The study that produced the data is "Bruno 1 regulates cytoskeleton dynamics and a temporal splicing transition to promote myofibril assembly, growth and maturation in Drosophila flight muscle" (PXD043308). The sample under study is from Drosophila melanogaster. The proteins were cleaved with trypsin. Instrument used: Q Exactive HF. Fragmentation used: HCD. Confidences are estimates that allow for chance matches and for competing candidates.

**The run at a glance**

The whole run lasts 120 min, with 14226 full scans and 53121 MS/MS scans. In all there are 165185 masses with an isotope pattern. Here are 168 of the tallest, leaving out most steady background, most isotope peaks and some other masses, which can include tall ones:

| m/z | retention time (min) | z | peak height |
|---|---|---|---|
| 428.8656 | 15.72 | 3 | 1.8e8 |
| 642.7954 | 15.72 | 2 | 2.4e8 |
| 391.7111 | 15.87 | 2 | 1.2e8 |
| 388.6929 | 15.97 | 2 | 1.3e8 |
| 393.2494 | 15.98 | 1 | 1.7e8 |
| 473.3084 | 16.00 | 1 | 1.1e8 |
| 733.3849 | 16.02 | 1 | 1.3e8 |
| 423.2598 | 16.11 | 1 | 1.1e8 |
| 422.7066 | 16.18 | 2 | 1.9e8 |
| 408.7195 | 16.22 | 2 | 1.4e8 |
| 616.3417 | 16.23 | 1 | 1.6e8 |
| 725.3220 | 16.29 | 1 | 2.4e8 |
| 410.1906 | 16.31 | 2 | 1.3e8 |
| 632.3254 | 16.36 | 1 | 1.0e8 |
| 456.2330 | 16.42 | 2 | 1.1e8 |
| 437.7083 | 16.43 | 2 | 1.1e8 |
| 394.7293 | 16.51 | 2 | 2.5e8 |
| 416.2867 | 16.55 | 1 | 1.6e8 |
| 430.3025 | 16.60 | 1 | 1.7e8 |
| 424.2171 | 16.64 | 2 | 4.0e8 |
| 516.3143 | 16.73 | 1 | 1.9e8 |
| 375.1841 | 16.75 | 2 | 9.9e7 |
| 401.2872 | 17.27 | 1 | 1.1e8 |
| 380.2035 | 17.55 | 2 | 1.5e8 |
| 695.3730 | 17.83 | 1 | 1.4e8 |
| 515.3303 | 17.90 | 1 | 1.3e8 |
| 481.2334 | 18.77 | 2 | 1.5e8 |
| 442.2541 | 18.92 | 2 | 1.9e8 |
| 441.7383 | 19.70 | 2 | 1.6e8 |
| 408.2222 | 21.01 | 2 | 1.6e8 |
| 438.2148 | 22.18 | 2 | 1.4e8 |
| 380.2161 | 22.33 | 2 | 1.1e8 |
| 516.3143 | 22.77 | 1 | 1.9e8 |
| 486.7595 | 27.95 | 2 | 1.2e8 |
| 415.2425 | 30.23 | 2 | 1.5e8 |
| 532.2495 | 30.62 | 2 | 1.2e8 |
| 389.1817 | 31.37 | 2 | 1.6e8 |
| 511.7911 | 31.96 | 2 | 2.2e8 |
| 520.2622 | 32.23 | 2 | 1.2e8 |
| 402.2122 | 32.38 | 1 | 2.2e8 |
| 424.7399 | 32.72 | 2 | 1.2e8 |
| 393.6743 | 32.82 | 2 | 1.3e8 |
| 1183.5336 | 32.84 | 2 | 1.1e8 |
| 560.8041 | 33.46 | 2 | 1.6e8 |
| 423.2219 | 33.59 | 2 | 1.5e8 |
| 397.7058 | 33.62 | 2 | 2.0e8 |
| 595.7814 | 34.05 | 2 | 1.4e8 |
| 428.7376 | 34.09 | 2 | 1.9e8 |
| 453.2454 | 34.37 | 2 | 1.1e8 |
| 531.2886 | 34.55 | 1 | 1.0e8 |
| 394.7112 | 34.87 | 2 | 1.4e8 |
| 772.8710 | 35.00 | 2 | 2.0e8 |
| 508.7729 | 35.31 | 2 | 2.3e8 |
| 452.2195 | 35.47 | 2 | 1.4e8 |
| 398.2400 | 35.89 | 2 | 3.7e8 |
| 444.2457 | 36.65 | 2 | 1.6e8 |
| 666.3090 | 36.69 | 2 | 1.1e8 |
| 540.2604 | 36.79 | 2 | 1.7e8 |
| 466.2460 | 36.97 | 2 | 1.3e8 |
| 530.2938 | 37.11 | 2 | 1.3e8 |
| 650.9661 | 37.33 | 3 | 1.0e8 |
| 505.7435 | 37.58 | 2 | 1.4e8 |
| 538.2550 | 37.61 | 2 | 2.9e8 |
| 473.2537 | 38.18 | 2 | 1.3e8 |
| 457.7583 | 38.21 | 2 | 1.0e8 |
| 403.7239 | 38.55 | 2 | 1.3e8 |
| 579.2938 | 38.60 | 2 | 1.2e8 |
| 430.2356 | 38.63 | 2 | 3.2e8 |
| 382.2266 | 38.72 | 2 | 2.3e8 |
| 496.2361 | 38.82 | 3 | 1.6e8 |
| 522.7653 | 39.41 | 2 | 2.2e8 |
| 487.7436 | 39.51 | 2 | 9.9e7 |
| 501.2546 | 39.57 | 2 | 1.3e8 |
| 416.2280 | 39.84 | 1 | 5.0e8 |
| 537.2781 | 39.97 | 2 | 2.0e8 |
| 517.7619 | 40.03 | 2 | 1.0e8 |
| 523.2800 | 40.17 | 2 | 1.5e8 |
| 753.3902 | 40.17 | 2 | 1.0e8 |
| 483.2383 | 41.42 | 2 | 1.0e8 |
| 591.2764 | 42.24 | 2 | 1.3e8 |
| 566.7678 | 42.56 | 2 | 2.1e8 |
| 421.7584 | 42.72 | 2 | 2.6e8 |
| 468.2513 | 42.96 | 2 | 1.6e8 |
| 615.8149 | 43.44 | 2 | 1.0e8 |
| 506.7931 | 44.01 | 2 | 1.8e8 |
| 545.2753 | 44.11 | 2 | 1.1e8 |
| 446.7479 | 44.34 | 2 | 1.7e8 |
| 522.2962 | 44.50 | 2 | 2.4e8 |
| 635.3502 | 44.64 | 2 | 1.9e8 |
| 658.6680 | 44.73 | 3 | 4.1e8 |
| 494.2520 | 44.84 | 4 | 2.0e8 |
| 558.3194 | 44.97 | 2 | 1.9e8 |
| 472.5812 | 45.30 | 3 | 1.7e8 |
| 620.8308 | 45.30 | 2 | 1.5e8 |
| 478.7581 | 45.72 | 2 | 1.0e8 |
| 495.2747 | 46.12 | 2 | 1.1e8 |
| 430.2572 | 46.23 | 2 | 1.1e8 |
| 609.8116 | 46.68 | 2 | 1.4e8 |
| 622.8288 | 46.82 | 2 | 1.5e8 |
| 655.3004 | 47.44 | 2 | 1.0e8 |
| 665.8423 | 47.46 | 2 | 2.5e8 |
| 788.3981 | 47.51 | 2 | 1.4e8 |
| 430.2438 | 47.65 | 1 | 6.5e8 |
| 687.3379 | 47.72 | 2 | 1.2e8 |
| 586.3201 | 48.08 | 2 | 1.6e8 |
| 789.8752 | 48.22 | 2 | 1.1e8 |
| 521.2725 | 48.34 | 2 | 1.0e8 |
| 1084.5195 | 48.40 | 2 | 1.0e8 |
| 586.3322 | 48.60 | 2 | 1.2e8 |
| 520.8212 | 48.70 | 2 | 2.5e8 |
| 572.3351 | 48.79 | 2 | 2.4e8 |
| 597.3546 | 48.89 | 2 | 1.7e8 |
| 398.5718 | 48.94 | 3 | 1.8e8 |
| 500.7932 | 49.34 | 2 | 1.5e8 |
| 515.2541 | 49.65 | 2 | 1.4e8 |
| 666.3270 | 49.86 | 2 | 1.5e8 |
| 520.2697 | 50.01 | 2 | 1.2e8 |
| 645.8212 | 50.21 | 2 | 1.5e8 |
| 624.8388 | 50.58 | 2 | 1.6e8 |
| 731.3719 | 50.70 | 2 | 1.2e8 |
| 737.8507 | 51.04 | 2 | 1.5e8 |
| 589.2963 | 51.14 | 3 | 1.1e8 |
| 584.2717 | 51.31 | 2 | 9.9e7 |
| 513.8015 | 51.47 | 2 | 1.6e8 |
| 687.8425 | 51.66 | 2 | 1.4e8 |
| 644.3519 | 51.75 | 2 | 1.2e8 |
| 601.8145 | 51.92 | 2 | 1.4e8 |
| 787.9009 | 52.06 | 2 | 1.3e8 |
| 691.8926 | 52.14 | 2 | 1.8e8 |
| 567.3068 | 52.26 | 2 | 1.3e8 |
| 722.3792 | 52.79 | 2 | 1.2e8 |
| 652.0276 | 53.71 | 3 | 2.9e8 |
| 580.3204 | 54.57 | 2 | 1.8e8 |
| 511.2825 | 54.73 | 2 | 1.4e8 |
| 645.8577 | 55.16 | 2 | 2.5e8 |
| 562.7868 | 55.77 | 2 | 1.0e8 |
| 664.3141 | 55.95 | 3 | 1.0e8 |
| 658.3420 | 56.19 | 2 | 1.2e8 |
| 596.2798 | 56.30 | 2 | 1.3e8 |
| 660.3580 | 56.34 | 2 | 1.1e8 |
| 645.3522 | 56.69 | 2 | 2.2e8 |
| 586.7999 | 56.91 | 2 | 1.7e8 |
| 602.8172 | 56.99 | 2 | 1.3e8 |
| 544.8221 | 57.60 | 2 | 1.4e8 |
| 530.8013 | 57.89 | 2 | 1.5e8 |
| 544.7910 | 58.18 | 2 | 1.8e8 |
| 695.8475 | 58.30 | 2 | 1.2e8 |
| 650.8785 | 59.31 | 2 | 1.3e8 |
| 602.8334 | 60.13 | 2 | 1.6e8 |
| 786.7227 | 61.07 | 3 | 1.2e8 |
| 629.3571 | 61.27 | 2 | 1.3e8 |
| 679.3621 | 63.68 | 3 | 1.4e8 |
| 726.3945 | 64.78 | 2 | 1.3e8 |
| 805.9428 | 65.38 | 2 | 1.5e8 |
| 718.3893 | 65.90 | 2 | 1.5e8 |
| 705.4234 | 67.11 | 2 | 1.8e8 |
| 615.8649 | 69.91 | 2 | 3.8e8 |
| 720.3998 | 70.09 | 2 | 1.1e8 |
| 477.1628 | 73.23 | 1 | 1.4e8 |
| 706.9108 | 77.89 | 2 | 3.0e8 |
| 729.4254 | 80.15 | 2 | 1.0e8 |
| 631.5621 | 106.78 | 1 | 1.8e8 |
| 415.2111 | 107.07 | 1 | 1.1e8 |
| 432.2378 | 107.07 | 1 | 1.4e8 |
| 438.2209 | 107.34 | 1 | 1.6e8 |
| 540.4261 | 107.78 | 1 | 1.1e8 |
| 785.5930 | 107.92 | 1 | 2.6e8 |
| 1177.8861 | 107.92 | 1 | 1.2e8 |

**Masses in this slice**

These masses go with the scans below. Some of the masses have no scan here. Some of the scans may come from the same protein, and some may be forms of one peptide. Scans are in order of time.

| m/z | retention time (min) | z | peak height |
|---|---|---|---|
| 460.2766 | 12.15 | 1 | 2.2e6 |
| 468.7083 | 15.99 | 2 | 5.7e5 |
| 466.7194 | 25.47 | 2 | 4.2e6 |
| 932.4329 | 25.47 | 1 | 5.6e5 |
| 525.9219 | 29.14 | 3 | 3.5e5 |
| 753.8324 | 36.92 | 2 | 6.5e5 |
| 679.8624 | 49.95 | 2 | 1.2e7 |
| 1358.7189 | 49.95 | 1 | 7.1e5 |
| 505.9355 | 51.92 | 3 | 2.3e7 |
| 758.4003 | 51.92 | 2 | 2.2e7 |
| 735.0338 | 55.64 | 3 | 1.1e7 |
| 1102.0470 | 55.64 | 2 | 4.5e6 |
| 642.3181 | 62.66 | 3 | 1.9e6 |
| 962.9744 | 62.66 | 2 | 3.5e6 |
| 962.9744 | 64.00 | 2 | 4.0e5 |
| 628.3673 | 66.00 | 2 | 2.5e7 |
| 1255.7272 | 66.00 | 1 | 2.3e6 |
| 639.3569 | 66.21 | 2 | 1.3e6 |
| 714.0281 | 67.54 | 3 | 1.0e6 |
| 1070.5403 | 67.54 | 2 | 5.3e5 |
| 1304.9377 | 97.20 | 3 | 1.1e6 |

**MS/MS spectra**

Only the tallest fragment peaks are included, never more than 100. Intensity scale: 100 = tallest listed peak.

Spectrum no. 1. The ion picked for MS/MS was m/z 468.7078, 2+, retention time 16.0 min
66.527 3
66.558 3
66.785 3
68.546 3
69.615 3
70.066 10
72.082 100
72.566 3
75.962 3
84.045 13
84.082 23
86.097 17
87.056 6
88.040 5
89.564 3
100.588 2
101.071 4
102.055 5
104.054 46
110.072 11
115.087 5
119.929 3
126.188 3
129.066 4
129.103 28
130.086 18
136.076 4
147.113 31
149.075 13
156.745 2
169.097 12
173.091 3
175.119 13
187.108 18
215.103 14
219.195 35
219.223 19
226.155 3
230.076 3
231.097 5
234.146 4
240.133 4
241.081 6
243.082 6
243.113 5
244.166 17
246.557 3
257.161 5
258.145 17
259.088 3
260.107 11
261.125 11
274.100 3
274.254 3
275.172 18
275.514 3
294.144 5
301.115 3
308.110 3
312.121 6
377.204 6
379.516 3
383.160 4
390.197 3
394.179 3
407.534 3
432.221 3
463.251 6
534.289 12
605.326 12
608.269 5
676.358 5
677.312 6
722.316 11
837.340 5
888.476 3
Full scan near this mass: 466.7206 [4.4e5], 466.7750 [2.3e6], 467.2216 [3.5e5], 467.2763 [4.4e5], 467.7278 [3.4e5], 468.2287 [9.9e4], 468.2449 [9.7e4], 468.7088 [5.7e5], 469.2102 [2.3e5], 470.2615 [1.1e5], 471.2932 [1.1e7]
Sequence: VDNAC(cam)TEK
Confidence: very strong, 99%
From: RE27227p (CstF64, Q86NL1)
Annotation:
72.082	imm(V)
84.045	imm(E-H2O)
84.082	imm(K-NH3)
87.056	imm(N)
88.040	imm(D)
102.055	imm(E)
129.103	y1-H2O
130.086	y1-NH3
147.113	y1
187.108	a2
215.103	b2
258.145	y2-H2O
301.115	int(DNA)
312.121	b3-NH3
377.204	y3
383.160	b4-NH3
608.269	y5
722.316	y6
837.340	y7

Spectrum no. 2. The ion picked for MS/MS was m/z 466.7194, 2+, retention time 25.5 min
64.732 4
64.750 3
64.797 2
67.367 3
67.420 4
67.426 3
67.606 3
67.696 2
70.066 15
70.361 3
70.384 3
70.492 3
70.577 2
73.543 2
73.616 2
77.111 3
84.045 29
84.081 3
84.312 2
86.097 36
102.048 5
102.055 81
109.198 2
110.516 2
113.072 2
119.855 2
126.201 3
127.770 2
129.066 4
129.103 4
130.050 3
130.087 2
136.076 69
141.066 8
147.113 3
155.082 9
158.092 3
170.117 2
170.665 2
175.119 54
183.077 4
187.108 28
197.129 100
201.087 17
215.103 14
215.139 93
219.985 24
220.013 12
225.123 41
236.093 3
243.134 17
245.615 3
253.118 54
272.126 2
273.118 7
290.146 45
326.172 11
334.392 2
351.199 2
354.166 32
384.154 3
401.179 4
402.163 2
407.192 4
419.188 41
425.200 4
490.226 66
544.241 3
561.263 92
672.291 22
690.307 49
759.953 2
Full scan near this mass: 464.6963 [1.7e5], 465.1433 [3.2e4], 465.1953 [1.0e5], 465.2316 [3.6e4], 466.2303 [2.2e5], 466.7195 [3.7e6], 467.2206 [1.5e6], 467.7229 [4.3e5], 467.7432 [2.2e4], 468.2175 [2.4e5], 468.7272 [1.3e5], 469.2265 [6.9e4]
Sequence: ELEAAEDR
Confidence: very strong, 99%
From: Paramyosin, long form (Prm, P35415)
Annotation:
84.045	imm(E-H2O)
86.097	imm(L/I)
102.055	a1
158.092	y1-NH3
175.119	y1
183.077	int(EA-H2O)
201.087	int(EA)
215.139	a2
225.123	b2-H2O
243.134	b2
245.615	y4^2+
272.126	y5-H2O^2+
273.118	y2-NH3
290.146	y2
354.166	b3-H2O
401.179	y3-H2O
402.163	y3-NH3
419.188	y3
425.200	b4-H2O
490.226	y4
544.241	y5-NH3
561.263	y5
672.291	y6-H2O
690.307	y6

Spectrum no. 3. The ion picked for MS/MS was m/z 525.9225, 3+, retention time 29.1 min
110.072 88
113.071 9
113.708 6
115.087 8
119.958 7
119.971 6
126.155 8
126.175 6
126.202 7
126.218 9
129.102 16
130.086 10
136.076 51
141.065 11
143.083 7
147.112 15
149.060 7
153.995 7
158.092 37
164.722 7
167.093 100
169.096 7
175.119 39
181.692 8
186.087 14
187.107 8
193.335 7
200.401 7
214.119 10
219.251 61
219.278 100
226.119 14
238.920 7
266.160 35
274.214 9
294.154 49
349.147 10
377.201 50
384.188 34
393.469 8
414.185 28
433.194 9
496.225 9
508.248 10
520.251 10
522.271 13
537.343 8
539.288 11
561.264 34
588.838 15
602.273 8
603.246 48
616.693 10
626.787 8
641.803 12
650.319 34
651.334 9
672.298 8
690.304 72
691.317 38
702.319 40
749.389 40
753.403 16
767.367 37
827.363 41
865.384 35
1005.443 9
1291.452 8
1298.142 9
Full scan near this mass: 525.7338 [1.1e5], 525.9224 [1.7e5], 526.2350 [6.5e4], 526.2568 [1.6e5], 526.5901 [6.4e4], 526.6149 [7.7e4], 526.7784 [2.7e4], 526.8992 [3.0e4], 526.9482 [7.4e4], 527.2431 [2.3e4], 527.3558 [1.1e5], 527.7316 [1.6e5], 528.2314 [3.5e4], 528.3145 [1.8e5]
Sequence: H(cam)VVEQVHEEQER
Confidence: moderate, 70%
Next best: (cam)-HVVEQVHEEQER (very weak, 5%); something else (very weak, 25%)
Too few site-determining ions to place the modification firmly.
From: Paramyosin, long form (Prm, P35415), if the peptide is right
Annotation, assuming the first:
110.072	imm(H)
158.092	y1-NH3
167.093	a1
175.119	y1
266.160	a2
294.154	b2
414.185	y6^2+
508.248	b8^2+
520.251	precursor-NH3^3+
522.271	b4
561.264	y4
641.803	y10^2+
650.319	b5
672.298	y5-H2O
690.304	y5
749.389	b6
827.363	y6

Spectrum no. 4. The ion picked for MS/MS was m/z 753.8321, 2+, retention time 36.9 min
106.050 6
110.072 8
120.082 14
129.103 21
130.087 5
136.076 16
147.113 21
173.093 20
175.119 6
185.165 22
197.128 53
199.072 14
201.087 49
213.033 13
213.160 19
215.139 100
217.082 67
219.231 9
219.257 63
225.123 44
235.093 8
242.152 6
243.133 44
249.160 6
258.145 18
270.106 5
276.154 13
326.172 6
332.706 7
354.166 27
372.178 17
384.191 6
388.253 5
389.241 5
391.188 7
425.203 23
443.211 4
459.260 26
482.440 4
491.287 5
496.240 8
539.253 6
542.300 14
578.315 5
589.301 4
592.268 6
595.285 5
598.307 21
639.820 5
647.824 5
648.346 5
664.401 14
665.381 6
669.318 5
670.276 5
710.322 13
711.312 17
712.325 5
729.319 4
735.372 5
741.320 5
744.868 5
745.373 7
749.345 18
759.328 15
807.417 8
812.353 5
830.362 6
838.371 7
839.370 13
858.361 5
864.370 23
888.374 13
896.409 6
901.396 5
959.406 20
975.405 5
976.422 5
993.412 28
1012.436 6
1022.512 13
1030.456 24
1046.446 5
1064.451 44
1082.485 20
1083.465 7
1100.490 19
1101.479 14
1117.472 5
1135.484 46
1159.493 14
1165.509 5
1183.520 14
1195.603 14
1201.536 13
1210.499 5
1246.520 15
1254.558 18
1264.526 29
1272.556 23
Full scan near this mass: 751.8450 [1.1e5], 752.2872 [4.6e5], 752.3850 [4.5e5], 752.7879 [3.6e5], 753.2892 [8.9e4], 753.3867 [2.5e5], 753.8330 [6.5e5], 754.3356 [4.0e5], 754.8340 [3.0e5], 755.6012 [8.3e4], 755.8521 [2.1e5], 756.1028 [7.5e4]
Relative to scan 2, this peptide measures about 574.23 Da heavier. The peaks in common include that scan's b2. Shifted by that mass: scan 2's y1 to 749.345 (y7 here), y2 to 864.370 (y8 here), y3 to 993.412 (y9 here), y4 to 1064.451 (y10 here), y5 to 1135.484 (y11 here).
Sequence: ELEAAEDRADTAES
Confidence: very strong, 99%
From: Paramyosin, long form (Prm, P35415)
Annotation:
106.050	y1
173.093	int(TA)
201.087	int(EA)
215.139	a2
217.082	y2-H2O
225.123	b2-H2O
235.093	y2
243.133	b2
354.166	b3-H2O
372.178	b3
425.203	b4-H2O
443.211	b4
496.240	b5-H2O
592.268	b11-H2O^2+
749.345	y7
864.370	y8
896.409	b8-H2O
975.405	y9-H2O
993.412	y9
1046.446	y10-H2O
1064.451	y10
1082.485	b10-H2O
1083.465	b10-NH3
1100.490	b10
1117.472	y11-H2O
1135.484	y11
1183.520	b11-H2O
1201.536	b11
1246.520	y12-H2O
1254.558	b12-H2O
1264.526	y12
1272.556	b12

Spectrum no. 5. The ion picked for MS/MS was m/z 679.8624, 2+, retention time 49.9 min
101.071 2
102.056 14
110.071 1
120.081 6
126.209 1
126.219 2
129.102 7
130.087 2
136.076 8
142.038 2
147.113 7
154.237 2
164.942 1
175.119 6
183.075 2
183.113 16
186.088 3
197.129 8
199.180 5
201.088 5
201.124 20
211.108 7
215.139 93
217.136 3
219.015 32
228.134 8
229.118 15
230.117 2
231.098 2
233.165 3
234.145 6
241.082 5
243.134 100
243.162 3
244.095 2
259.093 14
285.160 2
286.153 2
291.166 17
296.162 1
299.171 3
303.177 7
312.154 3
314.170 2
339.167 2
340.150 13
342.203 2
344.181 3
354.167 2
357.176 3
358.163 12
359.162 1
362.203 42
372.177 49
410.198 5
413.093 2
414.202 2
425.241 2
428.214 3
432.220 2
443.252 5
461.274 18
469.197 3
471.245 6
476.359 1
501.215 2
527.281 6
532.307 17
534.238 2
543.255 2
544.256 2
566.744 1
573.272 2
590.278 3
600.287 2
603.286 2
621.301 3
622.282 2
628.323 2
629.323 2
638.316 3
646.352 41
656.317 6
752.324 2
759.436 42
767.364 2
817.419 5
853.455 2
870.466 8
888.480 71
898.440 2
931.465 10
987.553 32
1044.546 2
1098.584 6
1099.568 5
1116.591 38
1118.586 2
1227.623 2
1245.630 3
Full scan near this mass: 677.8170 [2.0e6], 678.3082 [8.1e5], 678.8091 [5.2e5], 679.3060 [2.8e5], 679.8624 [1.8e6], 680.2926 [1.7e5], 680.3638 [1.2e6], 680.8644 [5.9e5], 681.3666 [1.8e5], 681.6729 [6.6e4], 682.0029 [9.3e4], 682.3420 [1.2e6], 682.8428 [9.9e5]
Sequence: LEEVELNAVAGSK
Confidence: very strong, 99%
From: Paramyosin, long form (Prm, P35415)
Annotation:
102.056	imm(E)
129.102	y1-H2O
130.087	y1-NH3
147.113	y1
186.088	int(NA)
201.124	int(EV-CO)
211.108	int(EV-H2O)
215.139	a2
228.134	int(LN)
229.118	int(EV)
231.098	int(EE-CO)
234.145	y2
241.082	int(EE-H2O)
243.134	b2
259.093	int(EE)
291.166	y3
299.171	int(LNA)
339.167	int(ELN-H2O)
340.150	int(EEV-H2O)
342.203	int(VEL)
344.181	a3
354.167	b3-H2O
357.176	int(ELN)
358.163	int(EEV)
362.203	y4
372.177	b3
428.214	int(ELNA)
443.252	a4
461.274	y5
471.245	b4
532.307	y6
600.287	b5
629.323	y7-NH3
646.352	y7
759.436	y8
870.466	y9-H2O
888.480	y9
987.553	y10
1098.584	y11-H2O
1099.568	y11-NH3
1116.591	y11
1227.623	y12-H2O
1245.630	y12

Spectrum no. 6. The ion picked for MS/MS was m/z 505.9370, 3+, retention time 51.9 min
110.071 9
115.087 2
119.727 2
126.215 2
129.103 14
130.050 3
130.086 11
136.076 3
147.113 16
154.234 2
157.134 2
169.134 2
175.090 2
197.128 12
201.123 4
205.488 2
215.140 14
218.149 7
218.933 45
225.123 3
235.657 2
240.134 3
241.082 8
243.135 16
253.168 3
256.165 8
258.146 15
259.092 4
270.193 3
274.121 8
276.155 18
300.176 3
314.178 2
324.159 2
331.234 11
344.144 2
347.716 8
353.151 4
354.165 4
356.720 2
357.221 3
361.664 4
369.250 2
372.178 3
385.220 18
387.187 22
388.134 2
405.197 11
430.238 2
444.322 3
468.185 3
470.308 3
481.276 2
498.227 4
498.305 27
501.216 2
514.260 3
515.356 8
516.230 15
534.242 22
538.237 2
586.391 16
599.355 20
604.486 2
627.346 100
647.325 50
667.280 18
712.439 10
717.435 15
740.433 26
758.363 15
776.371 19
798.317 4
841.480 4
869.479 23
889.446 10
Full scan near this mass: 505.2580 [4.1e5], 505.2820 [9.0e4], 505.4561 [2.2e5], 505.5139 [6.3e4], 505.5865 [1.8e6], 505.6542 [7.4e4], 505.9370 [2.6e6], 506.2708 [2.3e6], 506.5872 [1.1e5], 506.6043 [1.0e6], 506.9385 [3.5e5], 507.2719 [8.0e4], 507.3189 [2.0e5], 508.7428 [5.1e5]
Sequence: IRDLELELEEEK
Confidence: very strong, 99%
From: Paramyosin, long form (Prm, P35415)
Annotation:
129.103	y1-H2O
130.086	y1-NH3
147.113	y1
215.140	int(LE-CO)
225.123	int(LE-H2O)
241.082	int(EE-H2O)
243.135	int(LE)
253.168	b2-NH3
258.146	y2-H2O
259.092	int(EE)
270.193	b2
276.155	y2
314.178	b5^2+
354.165	int(ELE-H2O)
357.221	a3
372.178	int(ELE)
385.220	b3
387.187	y3-H2O
388.134	int(EEE)
405.197	y3
470.308	a4
481.276	b4-NH3
498.305	b4
501.216	int(ELEE)
514.260	int(RDLE)
516.230	y4-H2O
534.242	y4
599.355	a5
627.346	b5
647.325	y5
712.439	a6
740.433	b6
758.363	y6-H2O
776.371	y6
841.480	a7
869.479	b7
889.446	y7
Probably co-isolated: AQHSNEMMAAILAK (3+, m/z 505.59): y2 218.149, y3 331.234, y5 515.356, b5 538.237, y6 586.391, b6 667.280, y7 717.435, b7 798.317

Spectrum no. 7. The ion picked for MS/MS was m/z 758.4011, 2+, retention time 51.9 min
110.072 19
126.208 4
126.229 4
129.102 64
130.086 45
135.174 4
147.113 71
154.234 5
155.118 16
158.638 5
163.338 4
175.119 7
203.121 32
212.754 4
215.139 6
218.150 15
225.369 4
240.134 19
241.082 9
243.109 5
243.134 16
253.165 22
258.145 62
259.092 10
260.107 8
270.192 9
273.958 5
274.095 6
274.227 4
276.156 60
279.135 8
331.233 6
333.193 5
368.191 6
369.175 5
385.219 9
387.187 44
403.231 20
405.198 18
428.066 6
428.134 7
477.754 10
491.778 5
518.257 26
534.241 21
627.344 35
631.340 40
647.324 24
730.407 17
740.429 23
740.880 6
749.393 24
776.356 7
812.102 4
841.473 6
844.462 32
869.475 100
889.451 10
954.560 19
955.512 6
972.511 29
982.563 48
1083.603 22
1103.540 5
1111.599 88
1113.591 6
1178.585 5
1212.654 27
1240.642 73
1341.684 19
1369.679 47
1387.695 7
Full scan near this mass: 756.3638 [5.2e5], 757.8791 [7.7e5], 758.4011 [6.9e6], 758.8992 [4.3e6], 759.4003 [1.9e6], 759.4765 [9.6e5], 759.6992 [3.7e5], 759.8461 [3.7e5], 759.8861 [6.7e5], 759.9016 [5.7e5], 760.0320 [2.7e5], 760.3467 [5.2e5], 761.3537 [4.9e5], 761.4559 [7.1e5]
The same neutral mass as scan 6, at another charge and at about the same time. The peaks in common include that scan's b6, b7, y1, y2, y3, y4, y5 and y7.
Sequence: IRDLELELEEEK
Confidence: very strong, 99%
From: Paramyosin, long form (Prm, P35415)
Annotation:
129.102	y1-H2O
130.086	y1-NH3
147.113	y1
215.139	int(LE-CO)
241.082	int(EE-H2O)
243.134	int(LE)
253.165	b2-NH3
258.145	y2-H2O
259.092	int(EE)
270.192	b2
276.156	y2
368.191	b3-NH3
385.219	b3
387.187	y3-H2O
405.198	y3
491.778	b8^2+
534.241	y4
627.344	b5
647.324	y5
740.429	b6
749.393	precursor-H2O^2+
841.473	a7
869.475	b7
889.451	y7
954.560	a8
982.563	b8
1083.603	a9
1111.599	b9
1212.654	a10
1240.642	b10
1341.684	a11
1369.679	b11

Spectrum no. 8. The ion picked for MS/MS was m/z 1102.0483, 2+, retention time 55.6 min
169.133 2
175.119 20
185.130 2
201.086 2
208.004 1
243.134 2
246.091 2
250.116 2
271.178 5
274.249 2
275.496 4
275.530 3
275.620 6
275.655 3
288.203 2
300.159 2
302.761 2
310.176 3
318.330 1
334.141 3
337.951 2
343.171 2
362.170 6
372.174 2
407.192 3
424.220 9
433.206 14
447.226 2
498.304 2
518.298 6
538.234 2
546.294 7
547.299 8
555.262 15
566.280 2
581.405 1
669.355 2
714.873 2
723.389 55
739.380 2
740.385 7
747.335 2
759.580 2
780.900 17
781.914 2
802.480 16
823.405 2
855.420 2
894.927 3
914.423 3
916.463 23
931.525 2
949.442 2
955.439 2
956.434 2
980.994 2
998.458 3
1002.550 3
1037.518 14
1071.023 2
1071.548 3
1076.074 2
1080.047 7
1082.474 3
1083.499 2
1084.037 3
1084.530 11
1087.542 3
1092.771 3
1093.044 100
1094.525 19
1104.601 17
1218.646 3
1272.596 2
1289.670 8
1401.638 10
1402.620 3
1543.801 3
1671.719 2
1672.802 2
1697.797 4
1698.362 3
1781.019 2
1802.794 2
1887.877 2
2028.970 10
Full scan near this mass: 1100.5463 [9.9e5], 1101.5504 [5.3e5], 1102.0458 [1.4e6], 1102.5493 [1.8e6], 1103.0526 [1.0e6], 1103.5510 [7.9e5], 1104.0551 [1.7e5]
Relative to scan 4, this peptide measures about 696.43 Da heavier. The peaks in common include that scan's b2 and b3. Shifted by that mass: scan 4's y1 to 802.480 (y7 here), y2 to 931.525 (y8 here).
Sequence: ELEAAEDRADTAESSLNIIR
Confidence: very strong, 99%
From: Paramyosin, long form (Prm, P35415)
Annotation:
175.119	y1
201.086	int(EA)
243.134	b2
271.178	y2-NH3
288.203	y2
343.171	int(DRA)
372.174	b3
498.304	y4-NH3
714.873	y13-NH3^2+
723.389	y13^2+
780.900	y14^2+
802.480	y7
914.423	b8
916.463	y17^2+
931.525	y8
949.442	b18-H2O^2+
980.994	y18^2+
1002.550	y9
1037.518	y19^2+
1082.474	b10-H2O
1093.044	precursor-H2O^2+
1218.646	y11
1289.670	y12
1671.719	b16-NH3
1672.802	y15-NH3
1802.794	b17
2028.970	b19

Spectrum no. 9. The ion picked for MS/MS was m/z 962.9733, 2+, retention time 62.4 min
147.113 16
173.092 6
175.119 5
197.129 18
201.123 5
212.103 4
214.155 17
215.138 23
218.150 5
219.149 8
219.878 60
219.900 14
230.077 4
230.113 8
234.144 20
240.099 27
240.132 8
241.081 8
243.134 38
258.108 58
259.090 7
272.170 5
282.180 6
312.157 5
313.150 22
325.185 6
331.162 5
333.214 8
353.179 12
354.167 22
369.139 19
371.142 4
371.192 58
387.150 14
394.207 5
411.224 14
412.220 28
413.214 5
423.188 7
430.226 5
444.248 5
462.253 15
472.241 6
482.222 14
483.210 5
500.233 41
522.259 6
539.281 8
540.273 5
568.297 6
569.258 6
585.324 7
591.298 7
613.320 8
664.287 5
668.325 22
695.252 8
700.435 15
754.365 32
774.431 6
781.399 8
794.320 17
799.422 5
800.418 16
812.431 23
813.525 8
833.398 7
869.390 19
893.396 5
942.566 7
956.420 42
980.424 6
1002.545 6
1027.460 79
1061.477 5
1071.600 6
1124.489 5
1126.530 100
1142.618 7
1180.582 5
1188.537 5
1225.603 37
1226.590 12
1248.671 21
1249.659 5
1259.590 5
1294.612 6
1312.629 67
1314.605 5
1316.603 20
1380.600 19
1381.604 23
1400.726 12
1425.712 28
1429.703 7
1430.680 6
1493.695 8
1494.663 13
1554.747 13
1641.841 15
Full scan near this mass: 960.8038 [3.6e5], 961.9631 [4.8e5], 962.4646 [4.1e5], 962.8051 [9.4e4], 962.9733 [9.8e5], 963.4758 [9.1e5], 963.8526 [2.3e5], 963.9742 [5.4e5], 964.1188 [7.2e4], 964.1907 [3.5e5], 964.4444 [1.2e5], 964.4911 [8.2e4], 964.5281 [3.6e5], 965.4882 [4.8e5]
Sequence: LEQELSVVASDYEEVSK
Confidence: very strong, 99%
From: Paramyosin, long form (Prm, P35415)
Annotation:
147.113	y1
201.123	int(LS)
215.138	a2
230.113	int(EQ-CO)
234.144	y2
240.099	int(EQ-H2O)
243.134	b2
258.108	int(EQ)
333.214	y3
353.179	b3-H2O
354.167	b3-NH3
369.139	int(EQE-H2O)
371.192	b3
387.150	int(EQE)
444.248	y4-H2O
462.253	y4
472.241	a4
482.222	b4-H2O
483.210	b4-NH3
500.233	b4
585.324	a5
591.298	y5
613.320	b5
754.365	y6
781.399	b7-H2O
799.422	b7
833.398	y15-NH3^2+
869.390	y7
956.420	y8
1027.460	y9
1126.530	y10
1225.603	y11
1294.612	y12-H2O
1312.629	y12
1425.712	y13
1554.747	y14

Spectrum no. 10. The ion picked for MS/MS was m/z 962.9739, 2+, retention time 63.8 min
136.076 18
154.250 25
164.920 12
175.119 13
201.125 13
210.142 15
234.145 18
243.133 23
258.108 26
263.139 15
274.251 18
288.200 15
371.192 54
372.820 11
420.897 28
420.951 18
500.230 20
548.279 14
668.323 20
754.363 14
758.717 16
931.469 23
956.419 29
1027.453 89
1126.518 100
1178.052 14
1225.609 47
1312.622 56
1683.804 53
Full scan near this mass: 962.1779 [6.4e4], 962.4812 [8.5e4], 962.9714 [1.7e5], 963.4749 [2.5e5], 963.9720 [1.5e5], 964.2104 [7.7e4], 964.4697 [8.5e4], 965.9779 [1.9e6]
The same precursor as scan 9. The peaks in common include scan 9's b4, y2, y6, y8, y9, y10, y11 and y12.
Sequence: LEQELSVVASDYEEVSK
Confidence: very strong, 99%
From: Paramyosin, long form (Prm, P35415)
Annotation:
136.076	imm(Y)
234.145	y2
243.133	b2
258.108	int(EQ)
371.192	b3
500.230	b4
754.363	y6
956.419	y8
1027.453	y9
1126.518	y10
1225.609	y11
1312.622	y12

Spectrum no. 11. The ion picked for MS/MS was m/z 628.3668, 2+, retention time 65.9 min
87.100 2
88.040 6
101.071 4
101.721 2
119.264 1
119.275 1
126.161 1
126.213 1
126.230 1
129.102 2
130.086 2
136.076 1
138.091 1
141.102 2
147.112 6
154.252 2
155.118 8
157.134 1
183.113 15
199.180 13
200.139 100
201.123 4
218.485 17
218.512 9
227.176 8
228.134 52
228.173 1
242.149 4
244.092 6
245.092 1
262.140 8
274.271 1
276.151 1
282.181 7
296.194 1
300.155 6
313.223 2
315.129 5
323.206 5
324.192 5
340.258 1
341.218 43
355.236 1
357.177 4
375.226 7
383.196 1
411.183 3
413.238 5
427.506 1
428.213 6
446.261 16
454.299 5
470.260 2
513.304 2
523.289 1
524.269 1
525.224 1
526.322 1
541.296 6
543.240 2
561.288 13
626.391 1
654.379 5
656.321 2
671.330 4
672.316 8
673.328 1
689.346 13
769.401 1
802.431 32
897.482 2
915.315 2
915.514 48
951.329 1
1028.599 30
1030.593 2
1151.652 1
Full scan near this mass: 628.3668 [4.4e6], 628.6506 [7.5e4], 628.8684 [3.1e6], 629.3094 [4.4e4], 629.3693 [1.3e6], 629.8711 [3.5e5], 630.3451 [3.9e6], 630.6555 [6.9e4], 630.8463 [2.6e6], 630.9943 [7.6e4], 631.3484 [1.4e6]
Sequence: NLILLQDALDK
Confidence: very strong, 99%
From: Paramyosin, long form (Prm, P35415)
Annotation:
88.040	imm(D)
101.071	imm(Q)
129.102	y1-H2O
130.086	y1-NH3
147.112	y1
199.180	int(LI-CO)
200.139	a2
227.176	int(LI)
228.134	b2
242.149	int(LQ)
244.092	int(QD)
262.140	y2
300.155	int(DAL)
313.223	a3
315.129	int(QDA)
323.206	b3-H2O
324.192	b3-NH3
340.258	int(LIL)
341.218	b3
355.236	int(LLQ)
357.177	int(LQD)
375.226	y3
428.213	int(LQDA)
446.261	y4
454.299	b4
470.260	int(LLQD)
561.288	y5
671.330	y6-H2O
672.316	y6-NH3
689.346	y6
802.431	y7
915.514	y8
1028.599	y9

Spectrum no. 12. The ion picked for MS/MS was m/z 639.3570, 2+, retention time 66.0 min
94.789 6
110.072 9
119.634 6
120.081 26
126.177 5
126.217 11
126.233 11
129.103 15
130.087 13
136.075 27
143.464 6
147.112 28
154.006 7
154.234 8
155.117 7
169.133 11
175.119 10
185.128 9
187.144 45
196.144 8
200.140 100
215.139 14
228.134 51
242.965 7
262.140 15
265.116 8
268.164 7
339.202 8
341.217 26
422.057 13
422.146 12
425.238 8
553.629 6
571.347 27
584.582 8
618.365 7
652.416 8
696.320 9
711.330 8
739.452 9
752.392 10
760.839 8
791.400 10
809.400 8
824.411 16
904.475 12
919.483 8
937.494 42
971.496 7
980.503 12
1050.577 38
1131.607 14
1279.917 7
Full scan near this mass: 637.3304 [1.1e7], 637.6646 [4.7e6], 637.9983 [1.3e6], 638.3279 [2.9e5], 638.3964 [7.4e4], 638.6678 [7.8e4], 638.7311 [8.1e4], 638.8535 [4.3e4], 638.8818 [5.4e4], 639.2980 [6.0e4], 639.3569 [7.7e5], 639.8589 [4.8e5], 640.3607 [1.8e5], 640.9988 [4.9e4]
Compared with scan 11, the neutral mass is about 21.98 Da heavier. Recurring here: that scan's b2, b3, y1 and y2. Shifted by that mass: that scan's y6 to 711.330, y7 to 824.411, y8 to 937.494, y9 to 1050.577.
Sequence: NLILLQDALDK, carrying a sodium ion in place of a proton (+21.982 Da) at an undetermined site
Confidence: strong, 90%
From: Paramyosin, long form (Prm, P35415)
Annotation:
129.103	y1-H2O
130.087	y1-NH3
147.112	y1
185.128	int(AL)
200.140	a2
228.134	b2
262.140	y2
341.217	b3
711.330	y6
824.411	y7
919.483	y8-H2O
937.494	y8
1050.577	y9
1131.607	b10

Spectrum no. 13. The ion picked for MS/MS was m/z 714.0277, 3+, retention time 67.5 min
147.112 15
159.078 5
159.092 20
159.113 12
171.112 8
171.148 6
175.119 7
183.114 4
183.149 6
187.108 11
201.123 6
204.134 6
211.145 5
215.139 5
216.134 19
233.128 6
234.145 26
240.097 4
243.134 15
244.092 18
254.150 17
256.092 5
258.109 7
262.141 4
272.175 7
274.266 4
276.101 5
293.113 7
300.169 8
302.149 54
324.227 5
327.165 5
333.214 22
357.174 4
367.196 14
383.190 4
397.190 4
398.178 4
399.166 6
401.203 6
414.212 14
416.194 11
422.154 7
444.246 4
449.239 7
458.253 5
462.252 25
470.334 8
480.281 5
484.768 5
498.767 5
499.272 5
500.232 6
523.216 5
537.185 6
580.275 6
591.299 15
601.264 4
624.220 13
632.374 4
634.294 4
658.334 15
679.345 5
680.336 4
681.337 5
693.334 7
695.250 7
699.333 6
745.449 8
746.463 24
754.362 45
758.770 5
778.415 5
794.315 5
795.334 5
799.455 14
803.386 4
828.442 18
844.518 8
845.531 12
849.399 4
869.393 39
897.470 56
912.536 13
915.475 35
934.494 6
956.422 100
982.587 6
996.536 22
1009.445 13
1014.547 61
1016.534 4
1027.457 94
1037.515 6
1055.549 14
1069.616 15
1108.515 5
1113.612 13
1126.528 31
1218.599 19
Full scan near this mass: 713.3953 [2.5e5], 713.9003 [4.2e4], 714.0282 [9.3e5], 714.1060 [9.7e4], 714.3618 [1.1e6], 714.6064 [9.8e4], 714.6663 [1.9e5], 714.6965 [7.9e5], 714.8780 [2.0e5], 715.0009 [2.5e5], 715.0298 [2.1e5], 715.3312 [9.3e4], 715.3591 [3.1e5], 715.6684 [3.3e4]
Against scan 10, this peptide measures about 215.13 Da heavier. The peaks in common include scan 10's y2, y6, y8, y9 and y10.
Sequence: SKLEQELSVVASDYEEVSK
Confidence: very strong, 99%
From: Paramyosin, long form (Prm, P35415)
Annotation:
147.112	y1
159.078	int(AS)
159.113	int(SV-CO)
171.112	int(VA)
183.114	int(LS-H2O)
187.108	int(SV)
201.123	int(LS)
215.139	int(LE-CO)
216.134	b2
234.145	y2
240.097	int(EQ-H2O)
243.134	int(LE)
258.109	int(EQ)
293.113	int(YE)
333.214	y3
422.154	int(YEE)
444.246	y4-H2O
449.239	b8-H2O^2+
462.252	y4
498.767	b9-H2O^2+
499.272	b9-H2O^2+ 13C
500.232	int(LEQE)
537.185	int(DYEE)
591.299	y5
754.362	y6
828.442	b7
869.393	y7
897.470	b8-H2O
915.475	b8
956.422	y8
996.536	b9-H2O
1009.445	y9-H2O
1014.547	b9
1027.457	y9
1108.515	y10-H2O
1113.612	b10
1126.528	y10

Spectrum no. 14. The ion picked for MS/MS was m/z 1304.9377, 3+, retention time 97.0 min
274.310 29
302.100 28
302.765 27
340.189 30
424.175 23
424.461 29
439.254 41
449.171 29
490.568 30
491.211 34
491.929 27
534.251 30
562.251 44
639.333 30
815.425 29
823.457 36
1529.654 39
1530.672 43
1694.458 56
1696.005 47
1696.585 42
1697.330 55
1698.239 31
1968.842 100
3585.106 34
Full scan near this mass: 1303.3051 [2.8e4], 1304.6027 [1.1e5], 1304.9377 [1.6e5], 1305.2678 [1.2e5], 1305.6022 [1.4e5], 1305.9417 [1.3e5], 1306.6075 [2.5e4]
Sequence: unidentified

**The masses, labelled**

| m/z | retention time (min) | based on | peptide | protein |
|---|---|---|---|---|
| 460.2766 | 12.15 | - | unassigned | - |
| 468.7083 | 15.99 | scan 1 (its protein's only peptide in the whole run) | VDNAC(cam)TEK | CstF64 (rests on one peptide) |
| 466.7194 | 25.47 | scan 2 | ELEAAEDR | Prm |
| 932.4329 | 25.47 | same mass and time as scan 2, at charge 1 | ELEAAEDR | Prm |
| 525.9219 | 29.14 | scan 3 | H(cam)VVEQVHEEQER (uncertain) | Prm, if the peptide is right |
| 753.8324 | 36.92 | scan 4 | ELEAAEDRADTAES | Prm |
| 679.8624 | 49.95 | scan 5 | LEEVELNAVAGSK | Prm |
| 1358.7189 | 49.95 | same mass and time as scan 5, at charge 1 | LEEVELNAVAGSK | Prm |
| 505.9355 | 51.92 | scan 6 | IRDLELELEEEK | Prm |
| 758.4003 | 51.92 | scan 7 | IRDLELELEEEK | Prm |
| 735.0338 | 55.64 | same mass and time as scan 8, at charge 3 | ELEAAEDRADTAESSLNIIR | Prm |
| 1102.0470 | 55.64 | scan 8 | ELEAAEDRADTAESSLNIIR | Prm |
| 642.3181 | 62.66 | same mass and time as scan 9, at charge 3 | LEQELSVVASDYEEVSK | Prm |
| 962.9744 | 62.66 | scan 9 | LEQELSVVASDYEEVSK | Prm |
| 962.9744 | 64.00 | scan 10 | LEQELSVVASDYEEVSK | Prm |
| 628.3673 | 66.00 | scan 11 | NLILLQDALDK | Prm |
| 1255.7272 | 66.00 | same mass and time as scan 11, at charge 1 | NLILLQDALDK | Prm |
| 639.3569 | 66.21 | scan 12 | NLILLQDALDK, carrying a sodium ion in place of a proton (+21.982 Da) at an undetermined site | Prm |
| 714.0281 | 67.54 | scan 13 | SKLEQELSVVASDYEEVSK | Prm |
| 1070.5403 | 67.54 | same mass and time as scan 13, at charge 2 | SKLEQELSVVASDYEEVSK | Prm |
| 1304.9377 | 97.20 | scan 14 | unassigned | - |

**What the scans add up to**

- Scans 2, 4, 5, 6, 7, 8, 9, 10, 11, 12 and 13: 8 peptides of Paramyosin, long form (Prm, P35415). These scans cover residues 658-676, 727-739, 749-760, 790-800 and 832-851 of its 879 residues. Scan 3 may belong here too.